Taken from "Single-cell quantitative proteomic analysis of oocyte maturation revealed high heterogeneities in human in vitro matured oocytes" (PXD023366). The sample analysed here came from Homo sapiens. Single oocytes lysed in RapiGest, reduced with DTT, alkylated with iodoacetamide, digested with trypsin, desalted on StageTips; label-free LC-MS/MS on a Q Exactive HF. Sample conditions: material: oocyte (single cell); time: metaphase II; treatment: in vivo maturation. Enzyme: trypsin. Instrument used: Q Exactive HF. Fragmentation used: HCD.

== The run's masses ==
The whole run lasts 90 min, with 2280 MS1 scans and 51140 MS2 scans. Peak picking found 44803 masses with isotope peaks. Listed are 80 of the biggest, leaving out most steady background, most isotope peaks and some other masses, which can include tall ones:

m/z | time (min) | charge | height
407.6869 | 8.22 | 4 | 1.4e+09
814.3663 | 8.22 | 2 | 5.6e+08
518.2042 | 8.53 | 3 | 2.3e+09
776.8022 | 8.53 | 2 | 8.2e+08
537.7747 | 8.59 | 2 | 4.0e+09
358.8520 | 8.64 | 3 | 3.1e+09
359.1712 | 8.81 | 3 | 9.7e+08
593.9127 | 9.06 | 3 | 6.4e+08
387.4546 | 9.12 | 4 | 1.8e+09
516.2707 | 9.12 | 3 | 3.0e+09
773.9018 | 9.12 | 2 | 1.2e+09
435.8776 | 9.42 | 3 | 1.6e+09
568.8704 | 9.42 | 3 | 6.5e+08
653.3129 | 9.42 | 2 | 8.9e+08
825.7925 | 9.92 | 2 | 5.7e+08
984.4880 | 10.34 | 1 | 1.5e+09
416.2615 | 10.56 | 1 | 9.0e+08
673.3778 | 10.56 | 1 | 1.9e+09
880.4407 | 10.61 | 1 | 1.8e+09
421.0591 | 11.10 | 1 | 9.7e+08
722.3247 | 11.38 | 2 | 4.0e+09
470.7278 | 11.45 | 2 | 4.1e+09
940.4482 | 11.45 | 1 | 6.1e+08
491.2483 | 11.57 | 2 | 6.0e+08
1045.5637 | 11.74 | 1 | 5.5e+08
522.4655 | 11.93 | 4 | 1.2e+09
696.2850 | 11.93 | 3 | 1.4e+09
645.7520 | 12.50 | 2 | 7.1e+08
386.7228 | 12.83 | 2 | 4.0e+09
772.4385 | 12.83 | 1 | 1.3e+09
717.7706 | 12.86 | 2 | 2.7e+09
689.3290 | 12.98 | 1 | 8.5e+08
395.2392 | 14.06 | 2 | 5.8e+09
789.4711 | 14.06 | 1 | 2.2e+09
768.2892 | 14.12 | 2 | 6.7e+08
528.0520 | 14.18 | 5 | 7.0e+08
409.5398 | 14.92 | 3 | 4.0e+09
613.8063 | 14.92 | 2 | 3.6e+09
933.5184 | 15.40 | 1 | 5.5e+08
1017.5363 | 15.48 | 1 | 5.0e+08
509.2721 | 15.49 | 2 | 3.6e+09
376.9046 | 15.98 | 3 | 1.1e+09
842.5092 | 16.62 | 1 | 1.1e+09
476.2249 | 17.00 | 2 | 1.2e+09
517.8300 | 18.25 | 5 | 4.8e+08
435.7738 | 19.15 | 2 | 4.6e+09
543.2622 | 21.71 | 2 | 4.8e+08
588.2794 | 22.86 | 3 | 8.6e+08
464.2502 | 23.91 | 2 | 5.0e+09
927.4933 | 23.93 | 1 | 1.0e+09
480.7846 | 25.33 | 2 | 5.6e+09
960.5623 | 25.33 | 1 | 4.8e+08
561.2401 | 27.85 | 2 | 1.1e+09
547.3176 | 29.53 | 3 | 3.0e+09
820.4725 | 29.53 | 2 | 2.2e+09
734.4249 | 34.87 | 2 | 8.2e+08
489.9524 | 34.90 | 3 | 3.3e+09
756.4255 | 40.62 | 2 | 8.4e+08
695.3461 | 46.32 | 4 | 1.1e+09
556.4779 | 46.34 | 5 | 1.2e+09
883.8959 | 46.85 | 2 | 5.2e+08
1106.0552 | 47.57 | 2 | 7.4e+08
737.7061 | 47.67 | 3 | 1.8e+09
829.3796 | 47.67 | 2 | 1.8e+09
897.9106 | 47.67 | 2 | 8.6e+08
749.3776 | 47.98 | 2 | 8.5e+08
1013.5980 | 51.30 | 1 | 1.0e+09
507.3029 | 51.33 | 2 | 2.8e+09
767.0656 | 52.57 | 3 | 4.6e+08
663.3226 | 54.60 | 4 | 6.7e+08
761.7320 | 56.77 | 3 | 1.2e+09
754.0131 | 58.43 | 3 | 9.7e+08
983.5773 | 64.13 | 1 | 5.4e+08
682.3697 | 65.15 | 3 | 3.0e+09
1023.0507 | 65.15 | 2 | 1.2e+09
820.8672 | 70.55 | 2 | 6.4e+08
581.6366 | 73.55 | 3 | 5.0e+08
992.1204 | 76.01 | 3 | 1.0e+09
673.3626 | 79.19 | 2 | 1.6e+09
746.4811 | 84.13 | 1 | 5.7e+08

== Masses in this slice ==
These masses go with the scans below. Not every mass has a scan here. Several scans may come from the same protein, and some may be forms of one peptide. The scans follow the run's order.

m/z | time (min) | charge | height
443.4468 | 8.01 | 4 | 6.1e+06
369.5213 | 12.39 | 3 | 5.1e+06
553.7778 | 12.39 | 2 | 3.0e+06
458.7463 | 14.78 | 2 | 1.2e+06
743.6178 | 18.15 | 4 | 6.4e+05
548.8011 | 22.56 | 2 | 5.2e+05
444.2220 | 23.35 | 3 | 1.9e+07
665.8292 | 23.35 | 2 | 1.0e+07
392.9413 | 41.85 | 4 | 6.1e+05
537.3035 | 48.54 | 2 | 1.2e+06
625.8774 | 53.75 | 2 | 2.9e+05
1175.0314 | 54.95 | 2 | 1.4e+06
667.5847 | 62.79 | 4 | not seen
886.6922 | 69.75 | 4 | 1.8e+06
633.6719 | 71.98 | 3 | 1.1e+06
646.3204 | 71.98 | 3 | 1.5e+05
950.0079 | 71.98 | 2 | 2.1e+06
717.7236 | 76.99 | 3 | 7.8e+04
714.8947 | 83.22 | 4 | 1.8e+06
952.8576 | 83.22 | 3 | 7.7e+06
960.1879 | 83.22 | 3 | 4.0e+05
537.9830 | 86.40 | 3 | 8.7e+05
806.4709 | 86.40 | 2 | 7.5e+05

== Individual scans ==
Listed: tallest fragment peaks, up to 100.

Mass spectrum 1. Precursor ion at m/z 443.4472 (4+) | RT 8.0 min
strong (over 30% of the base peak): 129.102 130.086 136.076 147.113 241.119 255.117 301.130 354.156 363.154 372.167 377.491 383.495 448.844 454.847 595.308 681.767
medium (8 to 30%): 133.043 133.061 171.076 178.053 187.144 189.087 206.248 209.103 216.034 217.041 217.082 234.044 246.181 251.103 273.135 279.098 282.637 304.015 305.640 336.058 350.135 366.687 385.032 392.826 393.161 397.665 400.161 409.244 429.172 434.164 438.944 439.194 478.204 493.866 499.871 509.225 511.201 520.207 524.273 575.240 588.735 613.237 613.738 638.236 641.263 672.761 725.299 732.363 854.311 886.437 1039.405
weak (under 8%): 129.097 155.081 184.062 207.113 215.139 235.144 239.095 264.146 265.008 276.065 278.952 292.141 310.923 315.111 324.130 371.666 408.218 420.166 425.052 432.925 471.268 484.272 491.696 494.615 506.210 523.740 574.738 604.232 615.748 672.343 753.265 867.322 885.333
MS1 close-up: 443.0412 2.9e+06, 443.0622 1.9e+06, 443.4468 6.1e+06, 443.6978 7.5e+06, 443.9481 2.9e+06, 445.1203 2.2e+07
Suggested sequence: HYAHTDC[Carbamidomethyl]PGHADYVK, 99%
Source protein: Elongation factor Tu, mitochondrial (TUFM, P49411)
Fragment assignments: {"129.102": "y1-H2O", "130.086": "y1-NH3", "133.043": "immonium C(cam)", "136.076": "immonium Y", "147.113": "y1", "155.081": "internal PG", "189.087": "internal TD-CO", "209.103": "internal AH", "217.082": "internal TD", "246.181": "y2", "251.103": "internal DY-CO", "255.117": "b4^2+", "273.135": "a2", "276.065": "internal DC[Carbamidomethyl]", "279.098": "internal DY", "292.141": "internal PGH", "301.130": "b2", "305.640": "b5^2+", "315.111": "internal C[Carbamidomethyl]PG", "324.130": "internal HAD", "350.135": "internal ADY", "354.156": "b3-H2O", "363.154": "b6^2+", "366.687": "y6^2+", "372.167": "b3", "392.826": "b10^3+", "393.161": "b10^3+ isotope", "409.244": "y3", "434.164": "b7-H2O^2+", "438.944": "precursor-H2O^4+", "439.194": "precursor-NH3^4+", "454.847": "b12^3+", "478.204": "internal PGHAD", "491.696": "b8^2+", "509.225": "b4", "511.201": "b9-H2O^2+", "520.207": "b9^2+", "523.740": "y9^2+", "524.273": "y4", "588.735": "b10^2+", "595.308": "y5", "641.263": "internal PGHADY", "672.761": "b12-H2O^2+", "681.767": "b12^2+", "725.299": "b6", "732.363": "y6", "867.322": "b7-H2O", "885.333": "b7", "886.437": "y8", "1039.405": "b9"}

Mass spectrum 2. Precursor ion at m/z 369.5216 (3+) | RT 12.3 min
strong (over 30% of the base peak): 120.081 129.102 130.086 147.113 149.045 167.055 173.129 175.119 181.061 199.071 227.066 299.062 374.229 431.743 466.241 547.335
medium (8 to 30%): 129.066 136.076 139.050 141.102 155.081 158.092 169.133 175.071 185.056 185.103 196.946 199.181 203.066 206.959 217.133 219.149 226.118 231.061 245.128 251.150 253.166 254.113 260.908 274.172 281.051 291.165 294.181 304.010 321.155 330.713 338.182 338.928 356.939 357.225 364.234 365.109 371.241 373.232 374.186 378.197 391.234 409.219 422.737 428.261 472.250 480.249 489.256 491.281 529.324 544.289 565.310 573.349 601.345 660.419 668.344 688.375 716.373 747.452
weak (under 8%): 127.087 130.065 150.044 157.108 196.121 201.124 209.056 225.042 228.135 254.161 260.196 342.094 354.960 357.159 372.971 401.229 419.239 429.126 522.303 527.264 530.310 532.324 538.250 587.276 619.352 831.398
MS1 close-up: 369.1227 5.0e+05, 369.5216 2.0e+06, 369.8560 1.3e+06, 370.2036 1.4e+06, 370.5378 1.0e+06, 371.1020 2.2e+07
Suggested sequence: EDDSIRPFK, 99%
Source protein: Epoxide hydrolase 1 (EPHX1, P07099)
Fragment assignments: {"120.081": "immonium F", "129.102": "y1-H2O", "130.086": "y1-NH3", "147.113": "y1", "196.121": "y3^2+", "227.066": "b2-H2O", "274.172": "y4^2+", "294.181": "y2", "330.713": "y5^2+", "342.094": "b3-H2O", "357.225": "internal SIR", "374.229": "y6^2+", "391.234": "y3", "401.229": "internal RPF", "422.737": "y7-H2O^2+", "429.126": "b4-H2O", "431.743": "y7^2+", "472.250": "internal DSIR", "480.249": "y8-H2O^2+", "489.256": "y8^2+", "529.324": "y4-H2O", "530.310": "y4-NH3", "547.335": "y4", "660.419": "y5", "747.452": "y6"}

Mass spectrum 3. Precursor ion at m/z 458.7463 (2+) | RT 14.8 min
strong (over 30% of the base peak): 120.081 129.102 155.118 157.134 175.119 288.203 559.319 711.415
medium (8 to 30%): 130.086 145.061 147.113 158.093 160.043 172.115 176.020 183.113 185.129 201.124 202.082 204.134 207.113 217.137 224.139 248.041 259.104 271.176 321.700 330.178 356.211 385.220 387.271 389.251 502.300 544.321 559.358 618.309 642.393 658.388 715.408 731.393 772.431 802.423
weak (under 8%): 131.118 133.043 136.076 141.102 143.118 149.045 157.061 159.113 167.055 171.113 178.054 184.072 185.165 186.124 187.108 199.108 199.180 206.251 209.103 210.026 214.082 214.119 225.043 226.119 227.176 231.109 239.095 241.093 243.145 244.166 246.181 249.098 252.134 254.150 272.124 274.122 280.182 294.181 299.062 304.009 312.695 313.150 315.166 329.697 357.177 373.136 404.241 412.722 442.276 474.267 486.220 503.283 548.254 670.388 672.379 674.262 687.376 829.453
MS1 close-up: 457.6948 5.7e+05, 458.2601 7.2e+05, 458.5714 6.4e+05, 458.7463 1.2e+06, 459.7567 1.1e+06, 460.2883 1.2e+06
Suggested sequence: SGGGVGDVLR, 99%
Source protein: Inositol 1,4,5-trisphosphate-gated calcium channel ITPR1 (ITPR1, Q14643)
Fragment assignments: {"145.061": "b2", "158.093": "y1-NH3", "175.119": "y1", "184.072": "b3-H2O", "202.082": "b3", "214.119": "internal GGV", "231.109": "a4", "241.093": "b4-H2O", "259.104": "b4", "271.176": "y2-NH3", "272.124": "internal VGD", "288.203": "y2", "329.697": "y6^2+", "387.271": "y3", "502.300": "y4", "559.319": "y5", "658.388": "y6", "715.408": "y7", "772.431": "y8", "829.453": "y9"}

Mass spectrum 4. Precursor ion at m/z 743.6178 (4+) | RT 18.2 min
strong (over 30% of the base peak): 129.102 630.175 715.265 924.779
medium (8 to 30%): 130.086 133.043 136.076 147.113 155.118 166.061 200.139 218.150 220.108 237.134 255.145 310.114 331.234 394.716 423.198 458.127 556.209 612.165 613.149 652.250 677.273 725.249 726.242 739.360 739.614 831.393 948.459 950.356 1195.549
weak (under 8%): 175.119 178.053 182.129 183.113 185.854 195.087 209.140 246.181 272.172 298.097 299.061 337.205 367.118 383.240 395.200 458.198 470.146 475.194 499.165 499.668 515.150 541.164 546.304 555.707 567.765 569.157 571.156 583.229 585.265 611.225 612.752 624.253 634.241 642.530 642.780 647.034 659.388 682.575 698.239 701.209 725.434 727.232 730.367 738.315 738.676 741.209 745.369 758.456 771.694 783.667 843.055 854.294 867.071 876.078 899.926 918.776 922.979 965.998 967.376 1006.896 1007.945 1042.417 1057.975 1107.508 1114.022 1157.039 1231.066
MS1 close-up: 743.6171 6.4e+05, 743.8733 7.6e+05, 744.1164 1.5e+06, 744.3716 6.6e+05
Suggested sequence: KAPSRDEPC[Carbamidomethyl]SSTSRPALEEDVIYHVK, 90%
Source protein: E3 ubiquitin-protein ligase UHRF1 (UHRF1, Q96T88)
Fragment assignments: {"129.102": "y1-H2O", "130.086": "y1-NH3", "133.043": "immonium C(cam)", "136.076": "immonium Y", "147.113": "y1", "182.129": "b2-H2O", "183.113": "b2-NH3", "200.139": "b2", "246.181": "y2", "383.240": "y3", "546.304": "y4", "585.265": "internal PSRDE", "659.388": "y5", "738.676": "b20^3+", "739.360": "precursor-NH3^4+", "739.614": "precursor-NH3^4+ isotope", "758.456": "y6", "771.694": "b21^3+", "924.779": "y24^3+", "948.459": "y25^3+", "965.998": "y17^2+", "1107.508": "b20^2+", "1157.039": "b21^2+"}

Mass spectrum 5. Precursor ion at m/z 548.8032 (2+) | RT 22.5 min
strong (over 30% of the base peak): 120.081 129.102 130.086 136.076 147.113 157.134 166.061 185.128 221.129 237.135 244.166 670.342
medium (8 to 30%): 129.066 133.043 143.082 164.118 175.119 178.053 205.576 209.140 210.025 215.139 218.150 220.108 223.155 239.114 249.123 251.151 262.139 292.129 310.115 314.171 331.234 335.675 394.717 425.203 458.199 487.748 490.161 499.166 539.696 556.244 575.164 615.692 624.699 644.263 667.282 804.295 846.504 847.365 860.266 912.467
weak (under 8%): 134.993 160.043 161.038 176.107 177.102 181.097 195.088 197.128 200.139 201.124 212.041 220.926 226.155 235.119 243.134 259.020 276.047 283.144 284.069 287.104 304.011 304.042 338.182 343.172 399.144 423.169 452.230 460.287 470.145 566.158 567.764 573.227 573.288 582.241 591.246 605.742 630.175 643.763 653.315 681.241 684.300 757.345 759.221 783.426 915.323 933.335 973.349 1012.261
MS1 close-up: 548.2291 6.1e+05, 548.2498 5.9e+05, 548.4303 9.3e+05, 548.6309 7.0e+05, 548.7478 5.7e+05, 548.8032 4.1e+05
Suggested sequence: ALEIPFHNR, 90%
Source protein: Probable inactive 1-aminocyclopropane-1-carboxylate synthase-like protein 2 (ACCSL, Q4AC99)
Fragment assignments: {"120.081": "immonium F", "157.134": "a2", "175.119": "y1", "185.128": "b2", "314.171": "b3", "335.675": "y5^2+", "573.288": "y4", "653.315": "y5-NH3", "670.342": "y5", "783.426": "y6", "912.467": "y7"}

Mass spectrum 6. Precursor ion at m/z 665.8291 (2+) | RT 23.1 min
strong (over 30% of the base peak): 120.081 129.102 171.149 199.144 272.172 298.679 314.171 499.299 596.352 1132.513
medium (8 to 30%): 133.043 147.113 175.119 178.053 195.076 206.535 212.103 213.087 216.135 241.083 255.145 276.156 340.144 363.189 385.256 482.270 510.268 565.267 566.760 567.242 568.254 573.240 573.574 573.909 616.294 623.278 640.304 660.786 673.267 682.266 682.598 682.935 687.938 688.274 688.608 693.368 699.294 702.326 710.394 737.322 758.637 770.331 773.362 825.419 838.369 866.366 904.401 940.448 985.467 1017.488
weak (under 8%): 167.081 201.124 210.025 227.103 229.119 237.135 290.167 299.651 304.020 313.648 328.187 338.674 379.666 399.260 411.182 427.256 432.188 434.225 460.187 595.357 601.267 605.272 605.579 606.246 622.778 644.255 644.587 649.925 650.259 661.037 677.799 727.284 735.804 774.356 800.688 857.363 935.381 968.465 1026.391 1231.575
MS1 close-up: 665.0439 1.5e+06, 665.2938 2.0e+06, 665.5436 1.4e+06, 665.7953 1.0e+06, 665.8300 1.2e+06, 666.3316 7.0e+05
Suggested sequence: VVDLMAHMASKE, 99%
Source protein: Glyceraldehyde-3-phosphate dehydrogenase (GAPDH, P04406)
Fragment assignments: {"171.149": "a2", "199.144": "b2", "276.156": "y2", "314.171": "b3", "328.187": "internal VDL", "340.144": "internal MAH", "363.189": "y3", "399.260": "a4", "411.182": "internal AHMA", "427.256": "b4", "434.225": "y4", "565.267": "y5", "566.760": "y10^2+", "616.294": "y11^2+", "702.326": "y6", "773.362": "y7", "904.401": "y8", "968.465": "b9", "1017.488": "y9", "1132.513": "y10", "1231.575": "y11"}

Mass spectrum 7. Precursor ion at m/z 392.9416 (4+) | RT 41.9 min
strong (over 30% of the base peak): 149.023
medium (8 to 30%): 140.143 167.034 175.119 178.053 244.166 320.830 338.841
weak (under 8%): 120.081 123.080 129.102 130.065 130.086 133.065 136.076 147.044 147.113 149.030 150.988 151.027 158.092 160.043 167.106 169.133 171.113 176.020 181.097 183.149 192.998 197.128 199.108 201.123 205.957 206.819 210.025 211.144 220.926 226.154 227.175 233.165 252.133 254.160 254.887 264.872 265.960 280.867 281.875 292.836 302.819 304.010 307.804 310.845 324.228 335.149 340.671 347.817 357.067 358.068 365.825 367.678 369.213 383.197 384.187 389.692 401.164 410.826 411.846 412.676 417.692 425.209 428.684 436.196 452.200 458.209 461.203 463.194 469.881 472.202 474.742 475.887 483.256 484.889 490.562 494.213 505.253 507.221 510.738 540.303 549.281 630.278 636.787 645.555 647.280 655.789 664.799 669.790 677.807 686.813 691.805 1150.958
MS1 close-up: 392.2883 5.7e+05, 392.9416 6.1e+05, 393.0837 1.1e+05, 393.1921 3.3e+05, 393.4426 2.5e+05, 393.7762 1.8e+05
Suggested sequence: VPTANVSVVDLTC[Carbamidomethyl]R, carrying a calcium ion in place of two protons (+37.947 Da) at an undetermined site, 40%
Source protein: Glyceraldehyde-3-phosphate dehydrogenase (GAPDH, P04406), if the peptide is right
Fragment assignments: {"158.092": "y1-NH3", "169.133": "a2", "175.119": "y1", "197.128": "b2", "335.149": "y2", "369.213": "b4", "401.164": "y6^2+", "436.196": "y3", "483.256": "b5", "494.213": "y8^2+", "549.281": "y4", "677.807": "y12-H2O^2+", "686.813": "y12^2+"}

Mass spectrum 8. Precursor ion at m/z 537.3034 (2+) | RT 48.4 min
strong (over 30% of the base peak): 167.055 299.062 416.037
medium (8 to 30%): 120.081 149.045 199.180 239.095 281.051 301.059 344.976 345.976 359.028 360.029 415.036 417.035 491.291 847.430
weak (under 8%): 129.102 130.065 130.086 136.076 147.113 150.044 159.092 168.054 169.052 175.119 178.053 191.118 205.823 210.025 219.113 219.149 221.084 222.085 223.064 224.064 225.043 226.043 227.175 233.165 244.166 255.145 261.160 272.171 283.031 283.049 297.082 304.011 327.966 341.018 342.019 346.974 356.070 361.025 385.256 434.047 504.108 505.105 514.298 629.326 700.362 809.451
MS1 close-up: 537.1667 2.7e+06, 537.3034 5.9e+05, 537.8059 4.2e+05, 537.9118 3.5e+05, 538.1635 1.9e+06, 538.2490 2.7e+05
Suggested sequence: LIFADELPR, 98%
Source protein: Probable inactive 1-aminocyclopropane-1-carboxylate synthase-like protein 2 (ACCSL, Q4AC99)
Fragment assignments: {"120.081": "immonium F", "175.119": "y1", "199.180": "a2", "227.175": "b2", "255.145": "y2-NH3", "272.171": "y2", "385.256": "y3", "514.298": "y4", "629.326": "y5", "700.362": "y6", "847.430": "y7"}

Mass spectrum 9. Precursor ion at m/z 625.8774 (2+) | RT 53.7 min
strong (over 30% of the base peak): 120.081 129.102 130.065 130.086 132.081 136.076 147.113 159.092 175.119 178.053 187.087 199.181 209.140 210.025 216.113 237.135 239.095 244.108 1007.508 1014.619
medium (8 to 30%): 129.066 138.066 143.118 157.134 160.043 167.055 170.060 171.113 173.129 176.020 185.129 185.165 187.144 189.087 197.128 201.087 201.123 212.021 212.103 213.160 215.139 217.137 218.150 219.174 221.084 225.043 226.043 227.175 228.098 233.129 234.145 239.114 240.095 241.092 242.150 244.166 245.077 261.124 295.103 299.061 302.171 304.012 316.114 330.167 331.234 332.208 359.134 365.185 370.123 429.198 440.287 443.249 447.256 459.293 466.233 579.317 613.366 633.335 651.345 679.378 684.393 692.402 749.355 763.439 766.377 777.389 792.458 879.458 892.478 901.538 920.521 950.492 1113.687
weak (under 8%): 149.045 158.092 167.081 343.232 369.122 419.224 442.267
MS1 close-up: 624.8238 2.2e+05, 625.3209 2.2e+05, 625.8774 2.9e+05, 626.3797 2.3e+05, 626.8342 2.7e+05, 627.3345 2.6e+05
Suggested sequence: HVLDTLIQLAK, 99%
Source protein: E3 ubiquitin-protein ligase HUWE1 (HUWE1, Q7Z6Z7)
Fragment assignments: {"129.102": "y1-H2O", "130.086": "y1-NH3", "147.113": "y1", "201.123": "y2-NH3", "209.140": "a2", "218.150": "y2", "237.135": "b2", "330.167": "internal LDT", "331.234": "y3", "332.208": "b3-H2O", "343.232": "y6^2+", "442.267": "y4-NH3", "443.249": "internal LDTL", "459.293": "y4", "679.378": "b6", "792.458": "b7", "901.538": "y8", "920.521": "b8", "1014.619": "y9", "1113.687": "y10"}

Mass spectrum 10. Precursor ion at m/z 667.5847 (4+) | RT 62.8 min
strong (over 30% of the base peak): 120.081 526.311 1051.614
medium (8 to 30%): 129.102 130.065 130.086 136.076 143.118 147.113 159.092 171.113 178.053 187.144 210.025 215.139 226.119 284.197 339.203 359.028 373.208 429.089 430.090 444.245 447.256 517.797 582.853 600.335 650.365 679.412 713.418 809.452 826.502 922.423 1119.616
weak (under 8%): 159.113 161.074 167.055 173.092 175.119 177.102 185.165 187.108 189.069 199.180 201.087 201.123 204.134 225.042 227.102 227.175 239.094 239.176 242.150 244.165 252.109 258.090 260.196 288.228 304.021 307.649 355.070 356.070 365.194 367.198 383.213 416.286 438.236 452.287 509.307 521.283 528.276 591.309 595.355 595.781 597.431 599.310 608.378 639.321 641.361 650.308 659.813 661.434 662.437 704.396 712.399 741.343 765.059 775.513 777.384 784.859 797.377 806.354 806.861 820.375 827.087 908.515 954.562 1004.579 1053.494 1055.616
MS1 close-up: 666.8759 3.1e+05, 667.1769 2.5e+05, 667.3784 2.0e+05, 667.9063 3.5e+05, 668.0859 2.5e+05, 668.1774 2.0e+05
Suggested sequence: no reliable match

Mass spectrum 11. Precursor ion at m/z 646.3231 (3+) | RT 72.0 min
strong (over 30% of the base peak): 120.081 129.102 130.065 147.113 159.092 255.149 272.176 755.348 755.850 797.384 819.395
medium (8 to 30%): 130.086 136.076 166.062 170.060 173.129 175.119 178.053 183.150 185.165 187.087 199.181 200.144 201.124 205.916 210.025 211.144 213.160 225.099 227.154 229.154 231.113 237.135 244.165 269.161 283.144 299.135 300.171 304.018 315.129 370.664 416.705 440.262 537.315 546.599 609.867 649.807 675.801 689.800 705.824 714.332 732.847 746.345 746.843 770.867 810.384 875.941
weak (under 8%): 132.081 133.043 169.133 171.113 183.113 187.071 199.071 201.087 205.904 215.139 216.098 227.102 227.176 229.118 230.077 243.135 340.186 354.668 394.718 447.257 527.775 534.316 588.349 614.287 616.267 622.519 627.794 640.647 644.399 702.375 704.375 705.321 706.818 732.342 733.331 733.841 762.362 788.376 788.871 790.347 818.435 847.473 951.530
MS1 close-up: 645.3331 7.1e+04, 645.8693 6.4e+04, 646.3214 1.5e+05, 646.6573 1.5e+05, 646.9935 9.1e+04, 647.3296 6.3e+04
Suggested sequence: WLPLEANPEVTNQFLK with a calcium ion in place of two protons (+37.947 Da) (unlocalised), 40%
Source protein: Ubiquitin carboxyl-terminal hydrolase isozyme L3 (UCHL3, P15374), if the peptide is right
Fragment assignments: {"120.081": "immonium F", "129.102": "y1-H2O", "130.086": "y1-NH3", "147.113": "y1", "159.092": "immonium W", "272.176": "a2", "300.171": "b2", "315.129": "internal EAN", "340.186": "internal PLE", "546.599": "y14^3+", "614.287": "y10^2+", "640.647": "precursor-NH3^3+", "649.807": "y11^2+", "705.321": "y12-H2O^2+", "705.824": "y12-H2O^2+ isotope", "714.332": "y12^2+", "762.362": "y13-NH3^2+", "770.867": "y13^2+", "810.384": "y14-H2O^2+", "819.395": "y14^2+", "875.941": "y15^2+"}

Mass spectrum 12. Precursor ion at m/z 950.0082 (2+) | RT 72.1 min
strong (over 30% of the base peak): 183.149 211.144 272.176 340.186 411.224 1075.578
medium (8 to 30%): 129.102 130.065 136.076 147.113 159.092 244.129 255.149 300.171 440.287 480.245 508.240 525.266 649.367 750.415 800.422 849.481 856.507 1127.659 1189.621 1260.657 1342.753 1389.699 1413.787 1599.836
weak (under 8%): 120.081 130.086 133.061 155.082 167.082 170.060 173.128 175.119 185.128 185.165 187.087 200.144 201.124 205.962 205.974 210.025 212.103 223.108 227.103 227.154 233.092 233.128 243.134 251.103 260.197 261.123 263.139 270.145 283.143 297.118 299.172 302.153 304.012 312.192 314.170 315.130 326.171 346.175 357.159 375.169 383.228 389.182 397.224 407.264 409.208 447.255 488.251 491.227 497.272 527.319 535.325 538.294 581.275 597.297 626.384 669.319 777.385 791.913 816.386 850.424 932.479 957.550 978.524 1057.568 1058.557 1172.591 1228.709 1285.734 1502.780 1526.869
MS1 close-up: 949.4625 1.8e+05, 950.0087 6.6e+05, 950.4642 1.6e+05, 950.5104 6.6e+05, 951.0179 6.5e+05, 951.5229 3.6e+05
Suggested sequence: WLPLEANPEVTNQFLK, 99%
Source protein: Ubiquitin carboxyl-terminal hydrolase isozyme L3 (UCHL3, P15374)
Fragment assignments: {"120.081": "immonium F", "129.102": "y1-H2O", "130.086": "y1-NH3", "147.113": "y1", "159.092": "immonium W", "173.128": "internal VT-CO", "183.149": "internal LP-CO", "201.124": "internal VT", "211.144": "internal LP", "212.103": "internal NP", "227.103": "internal PE", "243.134": "internal LE", "260.197": "y2", "272.176": "a2", "297.118": "internal EAN-H2O", "300.171": "b2", "314.170": "internal LEA", "315.130": "internal EAN", "326.171": "internal PEV", "340.186": "internal PLE", "397.224": "b3", "407.264": "y3", "411.224": "internal PLEA", "491.227": "internal TNQF", "525.266": "internal PLEAN", "535.325": "y4", "538.294": "y9^2+", "649.367": "y5", "669.319": "internal PEVTNQ", "750.415": "y6", "791.913": "y14-NH3^2+", "800.422": "y14^2+", "849.481": "y7", "978.524": "y8", "1057.568": "y9-H2O", "1058.557": "y9-NH3", "1075.578": "y9", "1172.591": "y10-NH3", "1189.621": "y10", "1260.657": "y11", "1389.699": "y12", "1502.780": "y13", "1599.836": "y14"}

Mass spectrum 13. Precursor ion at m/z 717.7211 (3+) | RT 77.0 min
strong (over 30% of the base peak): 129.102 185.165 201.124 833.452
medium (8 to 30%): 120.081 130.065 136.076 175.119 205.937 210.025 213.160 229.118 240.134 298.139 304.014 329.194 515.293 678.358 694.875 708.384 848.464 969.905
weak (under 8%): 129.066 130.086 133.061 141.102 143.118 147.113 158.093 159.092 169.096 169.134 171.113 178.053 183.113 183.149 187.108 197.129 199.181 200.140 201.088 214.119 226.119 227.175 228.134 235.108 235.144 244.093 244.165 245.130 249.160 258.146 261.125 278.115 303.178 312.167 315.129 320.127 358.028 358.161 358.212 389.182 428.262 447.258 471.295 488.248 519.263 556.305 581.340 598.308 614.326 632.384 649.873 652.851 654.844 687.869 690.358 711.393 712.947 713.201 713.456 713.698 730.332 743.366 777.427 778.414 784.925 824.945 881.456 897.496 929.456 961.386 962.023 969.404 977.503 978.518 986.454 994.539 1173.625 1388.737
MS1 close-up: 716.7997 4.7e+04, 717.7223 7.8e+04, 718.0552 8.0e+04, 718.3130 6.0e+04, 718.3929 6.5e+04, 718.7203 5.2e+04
Suggested sequence: not identified

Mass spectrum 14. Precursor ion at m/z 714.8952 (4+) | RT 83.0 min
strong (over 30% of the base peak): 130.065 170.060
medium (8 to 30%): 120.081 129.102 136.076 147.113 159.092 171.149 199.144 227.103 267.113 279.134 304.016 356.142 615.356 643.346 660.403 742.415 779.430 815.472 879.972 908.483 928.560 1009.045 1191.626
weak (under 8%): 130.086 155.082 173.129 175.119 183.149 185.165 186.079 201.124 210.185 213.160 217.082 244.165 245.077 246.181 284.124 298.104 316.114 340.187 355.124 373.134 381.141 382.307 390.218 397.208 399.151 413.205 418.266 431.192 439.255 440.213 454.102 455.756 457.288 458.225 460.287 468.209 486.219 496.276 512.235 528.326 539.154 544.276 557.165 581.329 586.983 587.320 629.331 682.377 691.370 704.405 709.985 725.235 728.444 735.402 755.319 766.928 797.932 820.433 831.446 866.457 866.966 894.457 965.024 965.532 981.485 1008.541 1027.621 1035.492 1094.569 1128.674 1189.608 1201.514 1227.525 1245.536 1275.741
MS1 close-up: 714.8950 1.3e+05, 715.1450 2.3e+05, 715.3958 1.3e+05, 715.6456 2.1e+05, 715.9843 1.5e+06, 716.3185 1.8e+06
Suggested sequence: VVFGPELVSLGPEEQFTVLSLSAGRPK, 99%
Source protein: Major vault protein (MVP, Q14764)
Fragment assignments: {"120.081": "immonium F", "129.102": "y1-H2O", "130.086": "y1-NH3", "147.113": "y1", "171.149": "a2", "199.144": "b2", "244.165": "y2", "284.124": "internal GPE", "340.187": "internal PEL", "397.208": "internal GPEL", "431.192": "internal FGPE", "439.255": "internal PELV", "457.288": "y4", "528.326": "y5", "586.983": "y16^3+", "587.320": "y16^3+ isotope", "615.356": "y6", "629.331": "b6", "728.444": "y7", "742.415": "b7", "766.928": "y14^2+", "815.472": "y8", "831.446": "y15^2+", "879.972": "y16^2+", "908.483": "y17^2+", "928.560": "y9", "965.024": "y18^2+", "965.532": "y18^2+ isotope", "1008.541": "y19^2+", "1009.045": "y19^2+ isotope", "1027.621": "y10", "1128.674": "y11", "1275.741": "y12"}

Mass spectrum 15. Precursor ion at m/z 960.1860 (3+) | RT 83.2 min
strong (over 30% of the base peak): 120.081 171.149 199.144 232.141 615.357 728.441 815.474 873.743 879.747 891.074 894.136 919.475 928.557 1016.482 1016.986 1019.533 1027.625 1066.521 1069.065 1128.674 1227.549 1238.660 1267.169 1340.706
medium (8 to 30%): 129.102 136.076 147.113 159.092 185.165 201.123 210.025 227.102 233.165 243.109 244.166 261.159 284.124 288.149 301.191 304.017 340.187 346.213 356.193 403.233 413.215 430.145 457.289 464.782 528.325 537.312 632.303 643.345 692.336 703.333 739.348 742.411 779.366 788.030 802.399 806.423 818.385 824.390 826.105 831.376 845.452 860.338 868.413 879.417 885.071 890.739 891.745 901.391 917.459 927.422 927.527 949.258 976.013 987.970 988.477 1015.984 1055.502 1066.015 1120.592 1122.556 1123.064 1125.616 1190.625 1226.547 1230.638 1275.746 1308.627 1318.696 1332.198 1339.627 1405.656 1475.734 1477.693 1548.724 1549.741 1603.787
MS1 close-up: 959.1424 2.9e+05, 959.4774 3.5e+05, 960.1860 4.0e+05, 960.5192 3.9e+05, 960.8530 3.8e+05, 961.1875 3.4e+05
Against scan 14, this peptide measures about 21.98 Da heavier. Shared peaks include scan 14's y5, y6, y7, y8, y9, y10, y11 and y12. Shifted by that mass, divided by the ion's charge: scan 14's y17^2+ to 919.475, y18^2+ to 976.013, y19^2+ to 1019.533.
Suggested sequence: VVFGPELVSLGPEEQFTVLSLSAGRPK with a sodium ion in place of a proton (+21.982 Da); the site is not settled, 90%
Source protein: Major vault protein (MVP, Q14764)
Fragment assignments: {"120.081": "immonium F", "129.102": "y1-H2O", "147.113": "y1", "171.149": "a2", "199.144": "b2", "201.123": "internal SL", "227.102": "internal PE", "244.166": "y2", "284.124": "internal GPE", "340.187": "internal PEL", "346.213": "b3", "403.233": "b4", "457.289": "y4", "464.782": "y9^2+", "528.325": "y5", "615.357": "y6", "728.441": "y7", "742.411": "b7", "815.474": "y8", "894.136": "y25^3+", "919.475": "y17^2+", "928.557": "y9", "976.013": "y18^2+", "1019.533": "y19^2+", "1027.625": "y10", "1069.065": "y20^2+", "1125.616": "y21^2+", "1128.674": "y11", "1238.660": "y23^2+", "1267.169": "y24^2+", "1275.746": "y12", "1332.198": "y25-NH3^2+", "1340.706": "y25^2+", "1475.734": "b14", "1603.787": "b15"}

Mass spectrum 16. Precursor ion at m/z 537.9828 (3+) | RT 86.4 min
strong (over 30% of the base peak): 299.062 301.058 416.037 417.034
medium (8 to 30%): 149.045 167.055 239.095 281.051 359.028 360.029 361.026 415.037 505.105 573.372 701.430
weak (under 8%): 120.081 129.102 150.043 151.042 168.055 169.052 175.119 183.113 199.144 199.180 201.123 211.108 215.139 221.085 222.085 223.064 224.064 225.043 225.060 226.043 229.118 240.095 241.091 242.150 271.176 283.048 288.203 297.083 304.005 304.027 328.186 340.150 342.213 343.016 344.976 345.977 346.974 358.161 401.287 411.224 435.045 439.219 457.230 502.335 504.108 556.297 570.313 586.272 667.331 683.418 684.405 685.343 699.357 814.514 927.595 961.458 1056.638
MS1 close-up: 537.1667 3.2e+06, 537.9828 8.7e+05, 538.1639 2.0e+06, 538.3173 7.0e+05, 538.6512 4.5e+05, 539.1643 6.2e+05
Suggested sequence: EVEVVEIIQATIIR, 99%
Source protein: Major vault protein (MVP, Q14764)
Fragment assignments: {"175.119": "y1", "201.123": "a2", "211.108": "b2-H2O", "229.118": "b2", "271.176": "y2-NH3", "288.203": "y2", "340.150": "b3-H2O", "342.213": "y6-H2O^2+", "358.161": "b3", "401.287": "y3", "439.219": "b4-H2O", "457.230": "b4", "502.335": "y4", "556.297": "b5", "573.372": "y5", "667.331": "b6-H2O", "683.418": "y6-H2O", "684.405": "y6-NH3", "685.343": "b6", "701.430": "y6", "814.514": "y7", "927.595": "y8", "1056.638": "y9"}

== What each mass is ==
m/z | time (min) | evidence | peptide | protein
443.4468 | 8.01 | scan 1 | HYAHTDC[Carbamidomethyl]PGHADYVK | TUFM
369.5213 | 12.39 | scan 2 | EDDSIRPFK | EPHX1
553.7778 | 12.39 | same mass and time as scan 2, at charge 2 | EDDSIRPFK | EPHX1
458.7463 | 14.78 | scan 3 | SGGGVGDVLR | ITPR1
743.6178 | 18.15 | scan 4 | KAPSRDEPC[Carbamidomethyl]SSTSRPALEEDVIYHVK | UHRF1
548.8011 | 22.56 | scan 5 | ALEIPFHNR | ACCSL
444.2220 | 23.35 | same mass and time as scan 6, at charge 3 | VVDLMAHMASKE | GAPDH
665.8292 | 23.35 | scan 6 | VVDLMAHMASKE | GAPDH
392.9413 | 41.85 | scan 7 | VPTANVSVVDLTC[Carbamidomethyl]R and a calcium ion in place of two protons (+37.947 Da), position not fixed by the fragments (only a guess) | GAPDH, if the peptide is right
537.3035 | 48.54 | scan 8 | LIFADELPR | ACCSL
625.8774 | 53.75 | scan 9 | HVLDTLIQLAK | HUWE1
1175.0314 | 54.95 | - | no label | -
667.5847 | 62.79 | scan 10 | no label | -
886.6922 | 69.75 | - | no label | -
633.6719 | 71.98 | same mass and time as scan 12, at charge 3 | WLPLEANPEVTNQFLK | UCHL3
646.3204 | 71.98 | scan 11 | WLPLEANPEVTNQFLK + a calcium ion in place of two protons (+37.947 Da) (site open) (only a guess) | UCHL3, if the peptide is right
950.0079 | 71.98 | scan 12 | WLPLEANPEVTNQFLK | UCHL3
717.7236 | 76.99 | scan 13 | no label | -
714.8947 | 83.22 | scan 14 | VVFGPELVSLGPEEQFTVLSLSAGRPK | MVP
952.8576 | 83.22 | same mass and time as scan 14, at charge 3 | VVFGPELVSLGPEEQFTVLSLSAGRPK | MVP
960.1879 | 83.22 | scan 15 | VVFGPELVSLGPEEQFTVLSLSAGRPK + a sodium ion in place of a proton (+21.982 Da) (site open) | MVP
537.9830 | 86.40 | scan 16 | EVEVVEIIQATIIR | MVP
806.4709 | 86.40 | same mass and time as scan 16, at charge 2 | EVEVVEIIQATIIR | MVP

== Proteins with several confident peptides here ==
- Scans 5 and 8: 2 peptides of Probable inactive 1-aminocyclopropane-1-carboxylate synthase-like protein 2 (ACCSL, Q4AC99). These scans cover residues 470-478 and 530-538 of its 568 residues.
- Scans 14, 15 and 16: 2 peptides of Major vault protein (MVP, Q14764). These scans cover residues 156-169 and 480-506 of its 893 residues.